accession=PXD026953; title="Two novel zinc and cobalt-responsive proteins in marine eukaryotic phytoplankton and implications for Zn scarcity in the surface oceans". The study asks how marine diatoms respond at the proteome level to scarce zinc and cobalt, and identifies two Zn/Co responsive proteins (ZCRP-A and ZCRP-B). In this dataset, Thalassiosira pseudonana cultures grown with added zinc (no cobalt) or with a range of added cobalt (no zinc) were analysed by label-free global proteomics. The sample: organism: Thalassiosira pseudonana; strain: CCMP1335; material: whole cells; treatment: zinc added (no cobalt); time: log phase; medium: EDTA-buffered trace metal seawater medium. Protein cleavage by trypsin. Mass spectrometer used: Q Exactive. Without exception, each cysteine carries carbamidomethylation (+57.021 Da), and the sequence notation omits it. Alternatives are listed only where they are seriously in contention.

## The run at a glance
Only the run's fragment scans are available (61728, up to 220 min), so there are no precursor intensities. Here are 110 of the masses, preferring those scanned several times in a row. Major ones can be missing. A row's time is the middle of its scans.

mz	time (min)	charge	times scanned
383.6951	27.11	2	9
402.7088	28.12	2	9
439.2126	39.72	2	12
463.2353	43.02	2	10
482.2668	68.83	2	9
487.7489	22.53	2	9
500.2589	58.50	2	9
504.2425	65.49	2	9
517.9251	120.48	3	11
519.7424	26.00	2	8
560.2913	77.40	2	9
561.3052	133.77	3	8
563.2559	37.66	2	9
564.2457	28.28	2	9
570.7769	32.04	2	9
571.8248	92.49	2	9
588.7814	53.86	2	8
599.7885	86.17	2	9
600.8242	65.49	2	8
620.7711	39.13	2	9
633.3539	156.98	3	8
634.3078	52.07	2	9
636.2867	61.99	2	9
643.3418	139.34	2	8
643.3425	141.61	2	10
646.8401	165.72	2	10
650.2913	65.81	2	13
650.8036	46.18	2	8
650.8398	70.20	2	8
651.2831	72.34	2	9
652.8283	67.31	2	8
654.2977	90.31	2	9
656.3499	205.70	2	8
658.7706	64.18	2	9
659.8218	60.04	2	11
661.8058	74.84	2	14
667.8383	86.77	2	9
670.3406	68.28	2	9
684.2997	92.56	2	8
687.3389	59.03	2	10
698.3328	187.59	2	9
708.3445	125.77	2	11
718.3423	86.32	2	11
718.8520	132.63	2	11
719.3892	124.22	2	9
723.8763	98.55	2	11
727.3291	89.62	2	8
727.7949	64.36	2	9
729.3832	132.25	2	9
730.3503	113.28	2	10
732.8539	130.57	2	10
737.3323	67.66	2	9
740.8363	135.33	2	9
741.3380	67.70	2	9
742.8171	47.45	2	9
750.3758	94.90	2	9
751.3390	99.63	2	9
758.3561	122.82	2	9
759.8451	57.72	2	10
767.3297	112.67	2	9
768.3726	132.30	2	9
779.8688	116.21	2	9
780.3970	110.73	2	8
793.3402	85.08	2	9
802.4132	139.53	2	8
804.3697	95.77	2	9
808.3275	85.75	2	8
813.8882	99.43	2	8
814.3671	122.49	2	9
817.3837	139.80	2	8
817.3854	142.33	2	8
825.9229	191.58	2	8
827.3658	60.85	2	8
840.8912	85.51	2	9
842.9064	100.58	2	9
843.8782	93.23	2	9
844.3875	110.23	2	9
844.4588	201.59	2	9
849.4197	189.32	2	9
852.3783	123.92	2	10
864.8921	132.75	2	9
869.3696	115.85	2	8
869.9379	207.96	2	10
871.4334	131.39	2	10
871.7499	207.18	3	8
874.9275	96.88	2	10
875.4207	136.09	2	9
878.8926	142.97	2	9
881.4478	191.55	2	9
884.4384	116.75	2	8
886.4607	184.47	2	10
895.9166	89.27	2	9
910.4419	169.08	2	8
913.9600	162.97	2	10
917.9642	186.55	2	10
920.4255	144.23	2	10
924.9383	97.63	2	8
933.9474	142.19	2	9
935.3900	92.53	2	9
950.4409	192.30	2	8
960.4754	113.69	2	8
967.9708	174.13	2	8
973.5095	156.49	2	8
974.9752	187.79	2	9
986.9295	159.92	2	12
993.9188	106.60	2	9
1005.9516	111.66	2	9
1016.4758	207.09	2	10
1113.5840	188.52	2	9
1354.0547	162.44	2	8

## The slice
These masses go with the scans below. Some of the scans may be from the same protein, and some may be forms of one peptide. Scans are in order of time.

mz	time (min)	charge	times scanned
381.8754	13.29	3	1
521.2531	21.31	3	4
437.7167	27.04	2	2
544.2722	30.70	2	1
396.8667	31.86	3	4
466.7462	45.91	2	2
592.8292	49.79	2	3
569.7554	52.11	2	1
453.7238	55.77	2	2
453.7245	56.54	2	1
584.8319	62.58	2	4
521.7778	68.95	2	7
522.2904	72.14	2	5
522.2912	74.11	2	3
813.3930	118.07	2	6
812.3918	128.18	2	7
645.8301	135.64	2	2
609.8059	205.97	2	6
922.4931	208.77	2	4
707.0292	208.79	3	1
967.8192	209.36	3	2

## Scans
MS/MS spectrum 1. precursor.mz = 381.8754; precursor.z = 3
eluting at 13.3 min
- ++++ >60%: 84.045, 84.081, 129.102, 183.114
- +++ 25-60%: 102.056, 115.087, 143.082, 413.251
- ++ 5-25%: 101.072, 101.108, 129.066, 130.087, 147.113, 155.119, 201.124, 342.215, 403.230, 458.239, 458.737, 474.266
ID: KAAAAEQAAANK [very likely, 90%]
Source protein: Uncharacterized protein (THAPSDRAFT_9394, B8CB74, Thalassiosira pseudonana)
Annotation:
  84.045 imm. E-H2O
  84.081 imm. K-NH3
  101.072 imm. Q
  101.108 a1
  102.056 imm. E
  129.102 y1-H2O
  130.087 y1-NH3
  147.113 y1
  183.114 b2-NH3
  342.215 b4
  403.230 y4
  413.251 b5
  474.266 y5

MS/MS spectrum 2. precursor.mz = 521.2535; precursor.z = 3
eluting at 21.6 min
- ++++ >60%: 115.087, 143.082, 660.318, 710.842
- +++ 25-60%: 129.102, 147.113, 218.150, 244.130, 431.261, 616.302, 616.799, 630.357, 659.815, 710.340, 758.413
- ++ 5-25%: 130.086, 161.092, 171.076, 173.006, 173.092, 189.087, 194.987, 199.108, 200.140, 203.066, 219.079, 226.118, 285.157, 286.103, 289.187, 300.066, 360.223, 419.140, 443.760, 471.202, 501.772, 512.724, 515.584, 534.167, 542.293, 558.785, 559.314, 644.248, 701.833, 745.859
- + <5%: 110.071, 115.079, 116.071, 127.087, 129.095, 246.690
ID: AATSDDDKQAQAAAAK [near certain, 99%]
Source protein: Uncharacterized protein (THAPSDRAFT_9394, B8CB74, Thalassiosira pseudonana)
Annotation:
  115.087 a2
  129.102 y1-H2O
  130.086 y1-NH3
  143.082 b2
  147.113 y1
  161.092 int. TS-CO
  171.076 int. TS-H2O
  173.092 int. AT
  189.087 int. TS
  200.140 y2-H2O
  203.066 int. SD
  218.150 y2
  226.118 b3-H2O
  244.130 b3
  285.157 int. AAAA
  289.187 y3
  360.223 y4
  419.140 int. TSDD
  431.261 y5
  443.760 y9++
  542.293 y6-NH3
  558.785 y11++
  559.314 y6
  616.302 y12++
  616.799 y12++ 13C
  630.357 y7
  659.815 y13++
  660.318 y13++ 13C
  701.833 y14-NH3++
  710.340 y14++
  710.842 y14++ 13C
  745.859 y15++
  758.413 y8

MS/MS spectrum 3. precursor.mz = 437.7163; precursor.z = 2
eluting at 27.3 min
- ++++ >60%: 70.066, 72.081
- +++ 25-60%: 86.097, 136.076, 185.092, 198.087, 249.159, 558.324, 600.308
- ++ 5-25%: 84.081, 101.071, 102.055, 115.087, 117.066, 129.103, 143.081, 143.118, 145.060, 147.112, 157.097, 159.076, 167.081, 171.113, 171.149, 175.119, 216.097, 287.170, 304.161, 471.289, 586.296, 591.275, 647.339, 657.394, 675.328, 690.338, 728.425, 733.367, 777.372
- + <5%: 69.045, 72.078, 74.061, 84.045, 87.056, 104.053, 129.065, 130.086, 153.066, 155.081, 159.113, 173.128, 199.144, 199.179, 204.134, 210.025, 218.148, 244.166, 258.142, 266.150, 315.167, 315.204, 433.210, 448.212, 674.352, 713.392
ID: PSVSAEER [near certain, 99%]
Source protein: Uncharacterized protein (THAPSDRAFT_9394, B8CB74, Thalassiosira pseudonana)
Annotation:
  70.066 imm. P
  72.081 imm. V
  84.045 imm. E-H2O
  102.055 imm. E
  157.097 a2
  167.081 b2-H2O
  175.119 y1
  185.092 b2
  258.142 int. VSA
  266.150 b3-H2O
  304.161 y2
  591.275 y5
  690.338 y6
  777.372 y7

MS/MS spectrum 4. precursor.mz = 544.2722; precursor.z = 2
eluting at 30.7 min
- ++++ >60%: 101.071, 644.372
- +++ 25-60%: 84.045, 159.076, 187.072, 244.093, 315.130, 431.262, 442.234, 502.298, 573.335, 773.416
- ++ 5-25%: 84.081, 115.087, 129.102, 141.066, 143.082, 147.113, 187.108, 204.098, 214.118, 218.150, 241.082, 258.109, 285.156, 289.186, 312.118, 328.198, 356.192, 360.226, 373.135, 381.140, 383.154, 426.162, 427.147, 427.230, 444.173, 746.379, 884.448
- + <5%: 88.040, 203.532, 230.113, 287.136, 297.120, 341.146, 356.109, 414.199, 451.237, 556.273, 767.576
ID: ADQEAAAAAAAK [near certain, 99%]
Source protein: Uncharacterized protein (THAPSDRAFT_9394, B8CB74, Thalassiosira pseudonana)
Annotation:
  84.045 imm. E-H2O
  84.081 imm. K-NH3
  88.040 imm. D
  101.071 imm. Q
  115.087 int. AA-CO
  129.102 y1-H2O
  143.082 int. AA
  147.113 y1
  159.076 a2
  187.072 b2
  214.118 int. AAA
  218.150 y2
  230.113 int. QE-CO
  244.093 int. DQ
  258.109 int. QE
  285.156 int. AAAA
  287.136 a3
  289.186 y3
  297.120 b3-H2O
  315.130 b3
  360.226 y4
  373.135 int. DQE
  426.162 b4-H2O
  427.147 b4-NH3
  431.262 y5
  442.234 y10-H2O++
  444.173 b4
  451.237 y10++
  502.298 y6
  573.335 y7
  644.372 y8
  773.416 y9
  884.448 y10-NH3

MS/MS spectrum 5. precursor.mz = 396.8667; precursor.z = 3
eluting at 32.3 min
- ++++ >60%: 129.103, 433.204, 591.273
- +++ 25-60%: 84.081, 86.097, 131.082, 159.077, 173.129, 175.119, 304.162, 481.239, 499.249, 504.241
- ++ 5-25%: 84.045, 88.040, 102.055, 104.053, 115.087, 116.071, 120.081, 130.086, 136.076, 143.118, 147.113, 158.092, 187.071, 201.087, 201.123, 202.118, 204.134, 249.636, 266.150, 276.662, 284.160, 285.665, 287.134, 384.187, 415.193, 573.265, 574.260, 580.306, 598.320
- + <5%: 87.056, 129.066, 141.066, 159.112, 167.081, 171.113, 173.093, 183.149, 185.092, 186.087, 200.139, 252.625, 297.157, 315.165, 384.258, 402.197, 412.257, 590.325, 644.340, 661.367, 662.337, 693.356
Against scan 3, this peptide measures about 314.16 Da heavier. Recurring here: scan 3's y1, y2 and y5. Shifted by that mass: that scan's b2 to 499.249 (b5 here).
ID: DAKPSVSAEER [near certain, 99%]
Source protein: Uncharacterized protein (THAPSDRAFT_9394, B8CB74, Thalassiosira pseudonana)
Annotation:
  84.045 imm. E-H2O
  84.081 imm. K-NH3
  88.040 a1
  102.055 imm. E
  158.092 y1-NH3
  159.077 a2
  167.081 int. PS-H2O
  173.093 int. AE-CO
  175.119 y1
  185.092 int. PS
  187.071 b2
  200.139 int. AK
  201.087 int. AE
  252.625 y4++
  266.150 int. PSV-H2O
  284.160 int. PSV
  287.134 y2-NH3
  297.157 b3-H2O
  304.162 y2
  315.165 b3
  412.257 int. KPSV
  415.193 y3-H2O
  433.204 y3
  481.239 b5-H2O
  499.249 b5
  504.241 y4
  573.265 y5-H2O
  580.306 b6-H2O
  591.273 y5
  598.320 b6

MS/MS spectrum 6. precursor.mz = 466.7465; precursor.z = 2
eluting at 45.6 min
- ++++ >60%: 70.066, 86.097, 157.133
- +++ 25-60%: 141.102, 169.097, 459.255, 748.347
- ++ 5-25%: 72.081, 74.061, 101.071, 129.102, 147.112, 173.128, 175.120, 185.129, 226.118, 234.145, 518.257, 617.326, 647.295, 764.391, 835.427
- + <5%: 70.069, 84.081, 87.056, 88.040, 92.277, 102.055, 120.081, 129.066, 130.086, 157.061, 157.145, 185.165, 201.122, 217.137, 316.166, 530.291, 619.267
ID: PAFSAPQSK [near certain, 99%]
Source protein: Uncharacterized protein (THAPSDRAFT_9394, B8CB74, Thalassiosira pseudonana)
Annotation:
  70.066 imm. P
  84.081 imm. K-NH3
  101.071 imm. Q
  120.081 imm. F
  129.102 y1-H2O
  130.086 y1-NH3
  141.102 a2
  147.112 y1
  169.097 b2
  226.118 int. PQ
  234.145 y2
  316.166 b3
  459.255 y4
  530.291 y5
  617.326 y6
  764.391 y7
  835.427 y8

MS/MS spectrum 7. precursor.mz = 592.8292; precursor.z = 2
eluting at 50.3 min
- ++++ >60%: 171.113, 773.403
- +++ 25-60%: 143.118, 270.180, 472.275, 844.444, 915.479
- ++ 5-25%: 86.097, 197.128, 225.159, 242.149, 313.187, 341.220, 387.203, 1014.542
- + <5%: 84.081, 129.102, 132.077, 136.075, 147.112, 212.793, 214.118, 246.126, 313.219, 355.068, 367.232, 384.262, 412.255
ID: AVVAAP[+15.9949]STPVEK [likely, 70%]
Source protein: Uncharacterized protein (THAPSDRAFT_9394, B8CB74, Thalassiosira pseudonana), if the peptide is right
Annotation:
  84.081 imm. K-NH3
  129.102 y1-H2O
  143.118 a2
  147.112 y1
  171.113 b2
  197.128 int. PV
  242.149 int. VAA
  270.180 b3
  341.220 b4
  384.262 a5
  387.203 y7++
  412.255 b5
  472.275 y4
  773.403 y7
  844.444 y8
  915.479 y9
  1014.542 y10

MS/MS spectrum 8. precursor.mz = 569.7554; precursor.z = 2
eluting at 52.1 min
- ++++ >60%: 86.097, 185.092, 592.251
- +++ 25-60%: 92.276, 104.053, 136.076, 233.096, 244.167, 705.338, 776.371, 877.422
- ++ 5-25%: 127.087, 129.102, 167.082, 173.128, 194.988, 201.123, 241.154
ID: EMTAIQECR selected as M+1 [near certain, 99%]
Source protein: Small ribosomal subunit protein uS2c (rps2, A0T0Q8, Thalassiosira pseudonana)
Annotation:
  86.097 imm. L/I
  104.053 imm. M
  233.096 a2
  592.251 y4
  705.338 y5
  776.371 y6
  877.422 y7

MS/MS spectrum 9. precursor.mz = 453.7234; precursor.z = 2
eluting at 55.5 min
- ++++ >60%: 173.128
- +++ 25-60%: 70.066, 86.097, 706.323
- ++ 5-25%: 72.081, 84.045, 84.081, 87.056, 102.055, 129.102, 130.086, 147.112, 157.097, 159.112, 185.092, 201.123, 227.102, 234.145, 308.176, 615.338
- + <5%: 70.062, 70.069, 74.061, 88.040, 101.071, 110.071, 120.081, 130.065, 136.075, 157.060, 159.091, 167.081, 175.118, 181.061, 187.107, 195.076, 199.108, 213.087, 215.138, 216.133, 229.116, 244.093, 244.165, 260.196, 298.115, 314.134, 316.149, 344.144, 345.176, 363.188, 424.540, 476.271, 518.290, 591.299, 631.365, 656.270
ID: SLDDLESK [near certain, 99%]
Source protein: Uncharacterized protein (THAPSDRAFT_9394, B8CB74, Thalassiosira pseudonana)
Annotation:
  84.045 imm. E-H2O
  84.081 imm. K-NH3
  86.097 imm. L/I
  88.040 imm. D
  102.055 imm. E
  129.102 y1-H2O
  130.086 y1-NH3
  147.112 y1
  173.128 a2
  201.123 b2
  216.133 y2-H2O
  229.116 int. LD
  234.145 y2
  316.149 b3
  344.144 int. LDD
  345.176 y3-H2O
  363.188 y3
  476.271 y4
  591.299 y5
  706.323 y6

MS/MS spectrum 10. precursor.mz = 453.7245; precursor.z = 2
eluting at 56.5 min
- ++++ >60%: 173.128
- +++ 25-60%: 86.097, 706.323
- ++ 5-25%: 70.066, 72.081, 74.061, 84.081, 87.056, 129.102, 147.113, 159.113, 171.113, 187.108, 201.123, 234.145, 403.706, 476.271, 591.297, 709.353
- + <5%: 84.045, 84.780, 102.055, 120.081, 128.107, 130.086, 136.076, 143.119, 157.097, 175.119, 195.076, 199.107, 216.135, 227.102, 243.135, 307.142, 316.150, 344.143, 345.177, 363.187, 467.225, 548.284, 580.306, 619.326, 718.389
The same precursor as scan 9. Recurring here: scan 9's b2, b3, y1, y2, y3, y4, y5 and y6.
ID: SLDDLESK [near certain, 99%]
Source protein: Uncharacterized protein (THAPSDRAFT_9394, B8CB74, Thalassiosira pseudonana)
Annotation:
  84.045 imm. E-H2O
  84.081 imm. K-NH3
  86.097 imm. L/I
  102.055 imm. E
  129.102 y1-H2O
  130.086 y1-NH3
  147.113 y1
  173.128 a2
  201.123 b2
  216.135 y2-H2O
  234.145 y2
  243.135 int. LE
  316.150 b3
  344.143 int. LDD
  345.177 y3-H2O
  363.187 y3
  476.271 y4
  591.297 y5
  706.323 y6

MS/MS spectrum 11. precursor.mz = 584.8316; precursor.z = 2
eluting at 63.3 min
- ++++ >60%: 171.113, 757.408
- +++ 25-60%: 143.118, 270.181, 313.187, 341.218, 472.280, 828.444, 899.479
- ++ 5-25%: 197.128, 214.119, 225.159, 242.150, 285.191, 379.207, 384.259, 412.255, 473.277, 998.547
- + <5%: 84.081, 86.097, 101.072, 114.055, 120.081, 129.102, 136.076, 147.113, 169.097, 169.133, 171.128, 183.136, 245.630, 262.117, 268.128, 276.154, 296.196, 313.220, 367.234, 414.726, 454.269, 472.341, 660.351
ID: AVVAAPSTPVEK [near certain, 99%]
Source protein: Uncharacterized protein (THAPSDRAFT_9394, B8CB74, Thalassiosira pseudonana)
Annotation:
  84.081 imm. K-NH3
  129.102 y1-H2O
  143.118 a2
  147.113 y1
  169.097 int. AP
  169.133 int. PV-CO
  171.113 b2
  197.128 int. PV
  242.150 int. VAA
  270.181 b3
  276.154 y2
  313.220 a4
  341.218 b4
  379.207 y7++
  384.259 a5
  412.255 b5
  414.726 y8++
  454.269 y4-H2O
  472.280 y4
  660.351 y6
  757.408 y7
  828.444 y8
  899.479 y9
  998.547 y10

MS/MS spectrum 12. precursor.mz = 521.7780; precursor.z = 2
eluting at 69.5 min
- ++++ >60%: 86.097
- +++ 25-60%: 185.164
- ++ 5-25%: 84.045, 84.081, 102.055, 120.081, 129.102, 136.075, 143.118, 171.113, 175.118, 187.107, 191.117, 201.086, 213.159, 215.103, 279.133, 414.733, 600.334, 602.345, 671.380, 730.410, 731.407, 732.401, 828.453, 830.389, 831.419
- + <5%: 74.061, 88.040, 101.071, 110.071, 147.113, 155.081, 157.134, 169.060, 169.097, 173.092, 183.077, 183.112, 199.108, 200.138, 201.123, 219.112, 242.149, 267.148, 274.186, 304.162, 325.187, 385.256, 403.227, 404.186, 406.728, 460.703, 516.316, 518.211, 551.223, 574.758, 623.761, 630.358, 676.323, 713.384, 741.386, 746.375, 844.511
ID: VDPTNIEVR [near certain, 99%]
Source protein: ABC transporter (THAPSDRAFT_27557, B8BYH1, Thalassiosira pseudonana)
Annotation:
  74.061 imm. T
  84.045 imm. E-H2O
  86.097 imm. L/I
  88.040 imm. D
  102.055 imm. E
  175.118 y1
  187.107 a2
  215.103 b2
  274.186 y2
  403.227 y3
  414.733 y7++
  516.316 y4
  630.358 y5
  713.384 y6-H2O
  731.407 y6
  828.453 y7

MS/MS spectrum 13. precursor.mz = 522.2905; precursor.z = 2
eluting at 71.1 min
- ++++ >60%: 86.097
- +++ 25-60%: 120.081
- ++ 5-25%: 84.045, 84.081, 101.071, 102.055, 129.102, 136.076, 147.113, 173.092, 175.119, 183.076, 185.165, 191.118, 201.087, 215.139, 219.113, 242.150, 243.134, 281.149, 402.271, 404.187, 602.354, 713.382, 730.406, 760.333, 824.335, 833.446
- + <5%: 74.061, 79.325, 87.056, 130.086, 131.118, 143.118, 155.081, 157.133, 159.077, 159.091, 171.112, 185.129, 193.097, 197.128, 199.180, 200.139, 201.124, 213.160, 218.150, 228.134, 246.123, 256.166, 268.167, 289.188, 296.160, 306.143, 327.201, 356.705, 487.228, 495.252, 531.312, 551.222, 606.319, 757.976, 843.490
ID: EAIQAEIAAK [near certain, 99%]
Source protein: Uncharacterized protein (THAPSDRAFT_9394, B8CB74, Thalassiosira pseudonana)
Annotation:
  84.045 imm. E-H2O
  84.081 imm. K-NH3
  86.097 imm. L/I
  101.071 imm. Q
  102.055 a1
  129.102 y1-H2O
  130.086 y1-NH3
  147.113 y1
  157.133 int. AI-CO
  173.092 a2
  183.076 b2-H2O
  185.129 int. AI
  200.139 y2-H2O
  201.087 b2
  201.124 y2-NH3
  215.139 int. EI-CO
  218.150 y2
  242.150 int. IQ
  243.134 int. EI
  256.166 int. IAA
  289.188 y3
  296.160 b3-H2O
  356.705 y7-H2O++
  402.271 y4
  495.252 b5-H2O
  531.312 y5
  602.354 y6
  713.382 y7-NH3
  730.406 y7
  843.490 y8

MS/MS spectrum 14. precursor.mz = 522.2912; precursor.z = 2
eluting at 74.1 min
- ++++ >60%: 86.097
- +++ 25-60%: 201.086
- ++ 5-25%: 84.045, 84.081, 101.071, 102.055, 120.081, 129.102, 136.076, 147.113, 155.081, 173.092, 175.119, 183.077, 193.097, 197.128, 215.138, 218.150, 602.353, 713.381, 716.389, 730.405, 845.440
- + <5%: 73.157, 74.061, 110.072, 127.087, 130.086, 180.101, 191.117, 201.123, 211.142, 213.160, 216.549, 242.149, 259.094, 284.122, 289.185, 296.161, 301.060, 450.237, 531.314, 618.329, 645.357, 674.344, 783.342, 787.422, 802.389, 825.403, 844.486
Same precursor as scan 13, but 3 min later. Shared peaks include scan 13's b2, y1, y2, y3, y5, y6 and y7.
ID: EAIQAEIAAK [near certain, 99%]
Source protein: Uncharacterized protein (THAPSDRAFT_9394, B8CB74, Thalassiosira pseudonana)
Annotation:
  84.045 imm. E-H2O
  84.081 imm. K-NH3
  86.097 imm. L/I
  101.071 imm. Q
  102.055 a1
  129.102 y1-H2O
  130.086 y1-NH3
  147.113 y1
  173.092 a2
  183.077 b2-H2O
  201.086 b2
  201.123 y2-NH3
  218.150 y2
  242.149 int. IQ
  289.185 y3
  296.161 b3-H2O
  531.314 y5
  602.353 y6
  713.381 y7-NH3
  730.405 y7

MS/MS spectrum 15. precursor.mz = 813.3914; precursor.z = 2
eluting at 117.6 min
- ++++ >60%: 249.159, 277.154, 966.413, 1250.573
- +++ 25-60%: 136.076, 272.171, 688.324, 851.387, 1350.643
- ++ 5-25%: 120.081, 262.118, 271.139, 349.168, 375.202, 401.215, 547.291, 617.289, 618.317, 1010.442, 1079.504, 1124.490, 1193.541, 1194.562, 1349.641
ID: not identified

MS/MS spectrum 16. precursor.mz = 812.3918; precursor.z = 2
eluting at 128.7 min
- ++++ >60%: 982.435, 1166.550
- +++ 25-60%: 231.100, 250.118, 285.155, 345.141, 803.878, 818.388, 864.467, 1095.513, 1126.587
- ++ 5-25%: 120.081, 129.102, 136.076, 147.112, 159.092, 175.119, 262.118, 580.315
ID: TENIALGCGTIGFDR [very likely, 90%]
Source protein: Acyl-coenzyme A dehydrogenase (THAPS_269316, B5YP04, Thalassiosira pseudonana)
Annotation:
  120.081 imm. F
  175.119 y1
  231.100 b2
  345.141 b3
  803.878 prec-NH3++
  982.435 y9
  1095.513 y10
  1166.550 y11

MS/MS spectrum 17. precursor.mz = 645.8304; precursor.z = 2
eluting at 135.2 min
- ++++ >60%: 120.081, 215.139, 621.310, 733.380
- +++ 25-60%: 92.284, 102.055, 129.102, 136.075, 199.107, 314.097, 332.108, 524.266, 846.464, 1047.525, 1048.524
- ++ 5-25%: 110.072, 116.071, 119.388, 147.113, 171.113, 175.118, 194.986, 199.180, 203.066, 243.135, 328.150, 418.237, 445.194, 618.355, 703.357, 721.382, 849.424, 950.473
ID: DSELLDSLGVSR [near certain, 99%]
Source protein: ABC transporter (THAPSDRAFT_27557, B8BYH1, Thalassiosira pseudonana)
Annotation:
  102.055 imm. E
  175.118 y1
  203.066 b2
  314.097 b3-H2O
  332.108 b3
  418.237 y4
  445.194 b4
  618.355 y6
  733.380 y7
  846.464 y8

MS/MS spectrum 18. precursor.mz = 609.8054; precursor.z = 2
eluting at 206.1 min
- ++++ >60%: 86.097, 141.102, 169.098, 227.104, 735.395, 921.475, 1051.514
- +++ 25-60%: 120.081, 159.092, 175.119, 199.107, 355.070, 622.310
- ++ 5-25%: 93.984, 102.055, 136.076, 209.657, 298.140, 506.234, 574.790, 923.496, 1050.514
ID: APEWINWFR [near certain, 99%]
Source protein: Photosystem I light harvesting protein (lhcA, B8LE61, Thalassiosira pseudonana)
Annotation:
  86.097 imm. L/I
  102.055 imm. E
  120.081 imm. F
  141.102 a2
  159.092 imm. W
  169.098 b2
  175.119 y1
  199.107 int. PE-CO
  227.104 int. PE
  298.140 b3
  622.310 y4
  735.395 y5
  921.475 y6
  1050.514 y7

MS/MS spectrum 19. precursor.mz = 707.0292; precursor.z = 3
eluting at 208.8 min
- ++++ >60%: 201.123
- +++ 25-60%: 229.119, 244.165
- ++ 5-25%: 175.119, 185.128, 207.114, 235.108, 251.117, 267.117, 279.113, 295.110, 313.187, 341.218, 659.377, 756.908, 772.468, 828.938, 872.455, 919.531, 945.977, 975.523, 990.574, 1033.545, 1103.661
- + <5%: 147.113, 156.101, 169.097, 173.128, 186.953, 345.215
ID: DIFSGSPSLQHLIDTYTPK [very likely, 90%]
Source protein: Acyl-coenzyme A dehydrogenase (THAPS_269316, B5YP04, Thalassiosira pseudonana)
Annotation:
  147.113 y1
  201.123 a2
  207.114 int. FS-CO
  229.119 b2
  235.108 int. FS
  244.165 y2
  345.215 y3
  756.908 y13++
  828.938 y15++
  872.455 y16++
  945.977 y17++

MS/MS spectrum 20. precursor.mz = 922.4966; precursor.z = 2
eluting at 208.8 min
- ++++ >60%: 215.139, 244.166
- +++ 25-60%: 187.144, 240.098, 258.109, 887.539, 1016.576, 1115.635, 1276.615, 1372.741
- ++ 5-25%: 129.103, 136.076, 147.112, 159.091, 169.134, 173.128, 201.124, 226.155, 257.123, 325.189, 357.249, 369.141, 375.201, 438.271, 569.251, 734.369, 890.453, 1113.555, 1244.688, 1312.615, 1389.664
ID: TLEQQEVEGVFNLLPK [near certain, 99%]
Source protein: Small ribosomal subunit protein uS2c (rps2, A0T0Q8, Thalassiosira pseudonana)
Annotation:
  129.103 y1-H2O
  147.112 y1
  187.144 a2
  215.139 b2
  226.155 y2-H2O
  240.098 int. EQ-H2O
  244.166 y2
  257.123 int. QQ
  258.109 int. EQ
  357.249 y3
  375.201 int. FNL
  438.271 int. NLLP
  887.539 y8
  1016.576 y9
  1113.555 b10
  1115.635 y10
  1244.688 y11
  1372.741 y12

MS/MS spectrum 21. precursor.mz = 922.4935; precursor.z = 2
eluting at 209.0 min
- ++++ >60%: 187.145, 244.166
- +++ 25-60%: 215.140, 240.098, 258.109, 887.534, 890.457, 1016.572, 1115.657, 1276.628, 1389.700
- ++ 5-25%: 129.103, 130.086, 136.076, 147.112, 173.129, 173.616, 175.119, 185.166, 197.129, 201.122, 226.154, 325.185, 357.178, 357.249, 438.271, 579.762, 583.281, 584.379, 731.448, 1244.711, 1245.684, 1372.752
The same precursor as scan 20 and at about the same time. Recurring here: that scan's y1, y2, y3, y8, y9, y10, y11 and y12.
ID: TLEQQEVEGVFNLLPK [near certain, 99%]
Source protein: Small ribosomal subunit protein uS2c (rps2, A0T0Q8, Thalassiosira pseudonana)
Annotation:
  129.103 y1-H2O
  130.086 y1-NH3
  147.112 y1
  187.145 a2
  197.129 b2-H2O
  215.140 b2
  226.154 y2-H2O
  240.098 int. EQ-H2O
  244.166 y2
  258.109 int. EQ
  357.178 int. QEV
  357.249 y3
  438.271 int. NLLP
  583.281 b5-NH3
  584.379 y5
  731.448 y6
  887.534 y8
  1016.572 y9
  1115.657 y10
  1244.711 y11
  1372.752 y12

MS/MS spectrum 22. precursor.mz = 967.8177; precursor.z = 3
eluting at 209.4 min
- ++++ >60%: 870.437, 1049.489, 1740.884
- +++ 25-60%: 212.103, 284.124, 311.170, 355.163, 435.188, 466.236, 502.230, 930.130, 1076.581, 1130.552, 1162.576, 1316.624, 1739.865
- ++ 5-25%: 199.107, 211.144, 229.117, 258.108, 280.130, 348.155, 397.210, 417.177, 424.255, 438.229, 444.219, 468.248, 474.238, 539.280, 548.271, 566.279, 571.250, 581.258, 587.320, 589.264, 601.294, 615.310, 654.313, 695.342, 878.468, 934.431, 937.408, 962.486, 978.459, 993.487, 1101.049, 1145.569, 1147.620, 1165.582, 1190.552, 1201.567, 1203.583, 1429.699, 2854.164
ID: IPGEAFSFEAIPNVLDAHDALLDTSMK [near certain, 99%]
Source protein: Photosystem I light harvesting protein (lhcA, B8LE61, Thalassiosira pseudonana)
Annotation:
  211.144 b2
  212.103 int. PN
  229.117 int. LD
  258.108 int. GEA
  284.124 int. PGE
  311.170 int. PNV
  348.155 y3-NH3
  355.163 int. PGEA
  397.210 b4
  424.255 int. IPNV
  435.188 int. EAFS
  466.236 y4
  468.248 b5
  502.230 int. PGEAF
  539.280 int. PNVLD
  581.258 y5
  587.320 a6
  589.264 int. PGEAFS
  601.294 y11++
  615.310 b6
  870.437 y16++
  878.468 y8
  962.486 y18++
  978.459 b9
  993.487 y9
  1049.489 b10
  1130.552 y10
  1162.576 b11
  1201.567 y11
  1316.624 y12
  1429.699 y13
  1739.865 y16

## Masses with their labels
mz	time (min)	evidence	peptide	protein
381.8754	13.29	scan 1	KAAAAEQAAANK	Uncharacterized protein (B8CB74)
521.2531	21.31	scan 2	AATSDDDKQAQAAAAK	Uncharacterized protein (B8CB74)
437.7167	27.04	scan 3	PSVSAEER	Uncharacterized protein (B8CB74)
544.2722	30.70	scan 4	ADQEAAAAAAAK	Uncharacterized protein (B8CB74)
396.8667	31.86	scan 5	DAKPSVSAEER	Uncharacterized protein (B8CB74)
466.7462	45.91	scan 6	PAFSAPQSK	Uncharacterized protein (B8CB74)
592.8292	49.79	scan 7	AVVAAP[+15.9949]STPVEK (uncertain)	Uncharacterized protein (B8CB74), if the peptide is right
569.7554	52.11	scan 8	EMTAIQECR selected as M+1	rps2
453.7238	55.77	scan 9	SLDDLESK	Uncharacterized protein (B8CB74)
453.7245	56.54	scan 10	SLDDLESK	Uncharacterized protein (B8CB74)
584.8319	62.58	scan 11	AVVAAPSTPVEK	Uncharacterized protein (B8CB74)
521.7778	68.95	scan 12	VDPTNIEVR	ABC transporter (B8BYH1)
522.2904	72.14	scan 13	EAIQAEIAAK	Uncharacterized protein (B8CB74)
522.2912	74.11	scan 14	EAIQAEIAAK	Uncharacterized protein (B8CB74)
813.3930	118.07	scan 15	unknown	-
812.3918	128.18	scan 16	TENIALGCGTIGFDR	Acyl-coenzyme A dehydrogenase (B5YP04)
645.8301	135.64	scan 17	DSELLDSLGVSR	ABC transporter (B8BYH1)
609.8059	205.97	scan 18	APEWINWFR	lhcA
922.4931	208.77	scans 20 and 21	TLEQQEVEGVFNLLPK	rps2
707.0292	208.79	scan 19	DIFSGSPSLQHLIDTYTPK	Acyl-coenzyme A dehydrogenase (B5YP04)
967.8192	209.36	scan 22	IPGEAFSFEAIPNVLDAHDALLDTSMK	lhcA

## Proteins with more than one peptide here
- Scans 1, 2, 3, 4, 5, 6, 9, 10, 11, 13 and 14: 9 peptides of Uncharacterized protein (THAPSDRAFT_9394, B8CB74, Thalassiosira pseudonana). These scans cover residues 47-54, 142-153, 192-201, 267-275, 359-369, 388-399, 489-504 and 594-605 of its 663 residues. Scan 7 may belong here too.
- Scans 8, 20 and 21: 2 peptides of Small ribosomal subunit protein uS2c (rps2, A0T0Q8, Thalassiosira pseudonana). These scans cover residues 117-132 and 170-178 of its 227 residues.
- Scans 12 and 17: 2 peptides of ABC transporter (THAPSDRAFT_27557, B8BYH1, Thalassiosira pseudonana). These scans cover residues 98-106 and 315-326 of its 613 residues.
- Scans 16 and 19: 2 peptides of Acyl-coenzyme A dehydrogenase (THAPS_269316, B5YP04, Thalassiosira pseudonana). These scans cover residues 66-99 of its 806 residues.
- Scans 18 and 22: 2 peptides of Photosystem I light harvesting protein (lhcA, B8LE61, Thalassiosira pseudonana). These scans cover residues 10-18 and 43-69 of its 145 residues.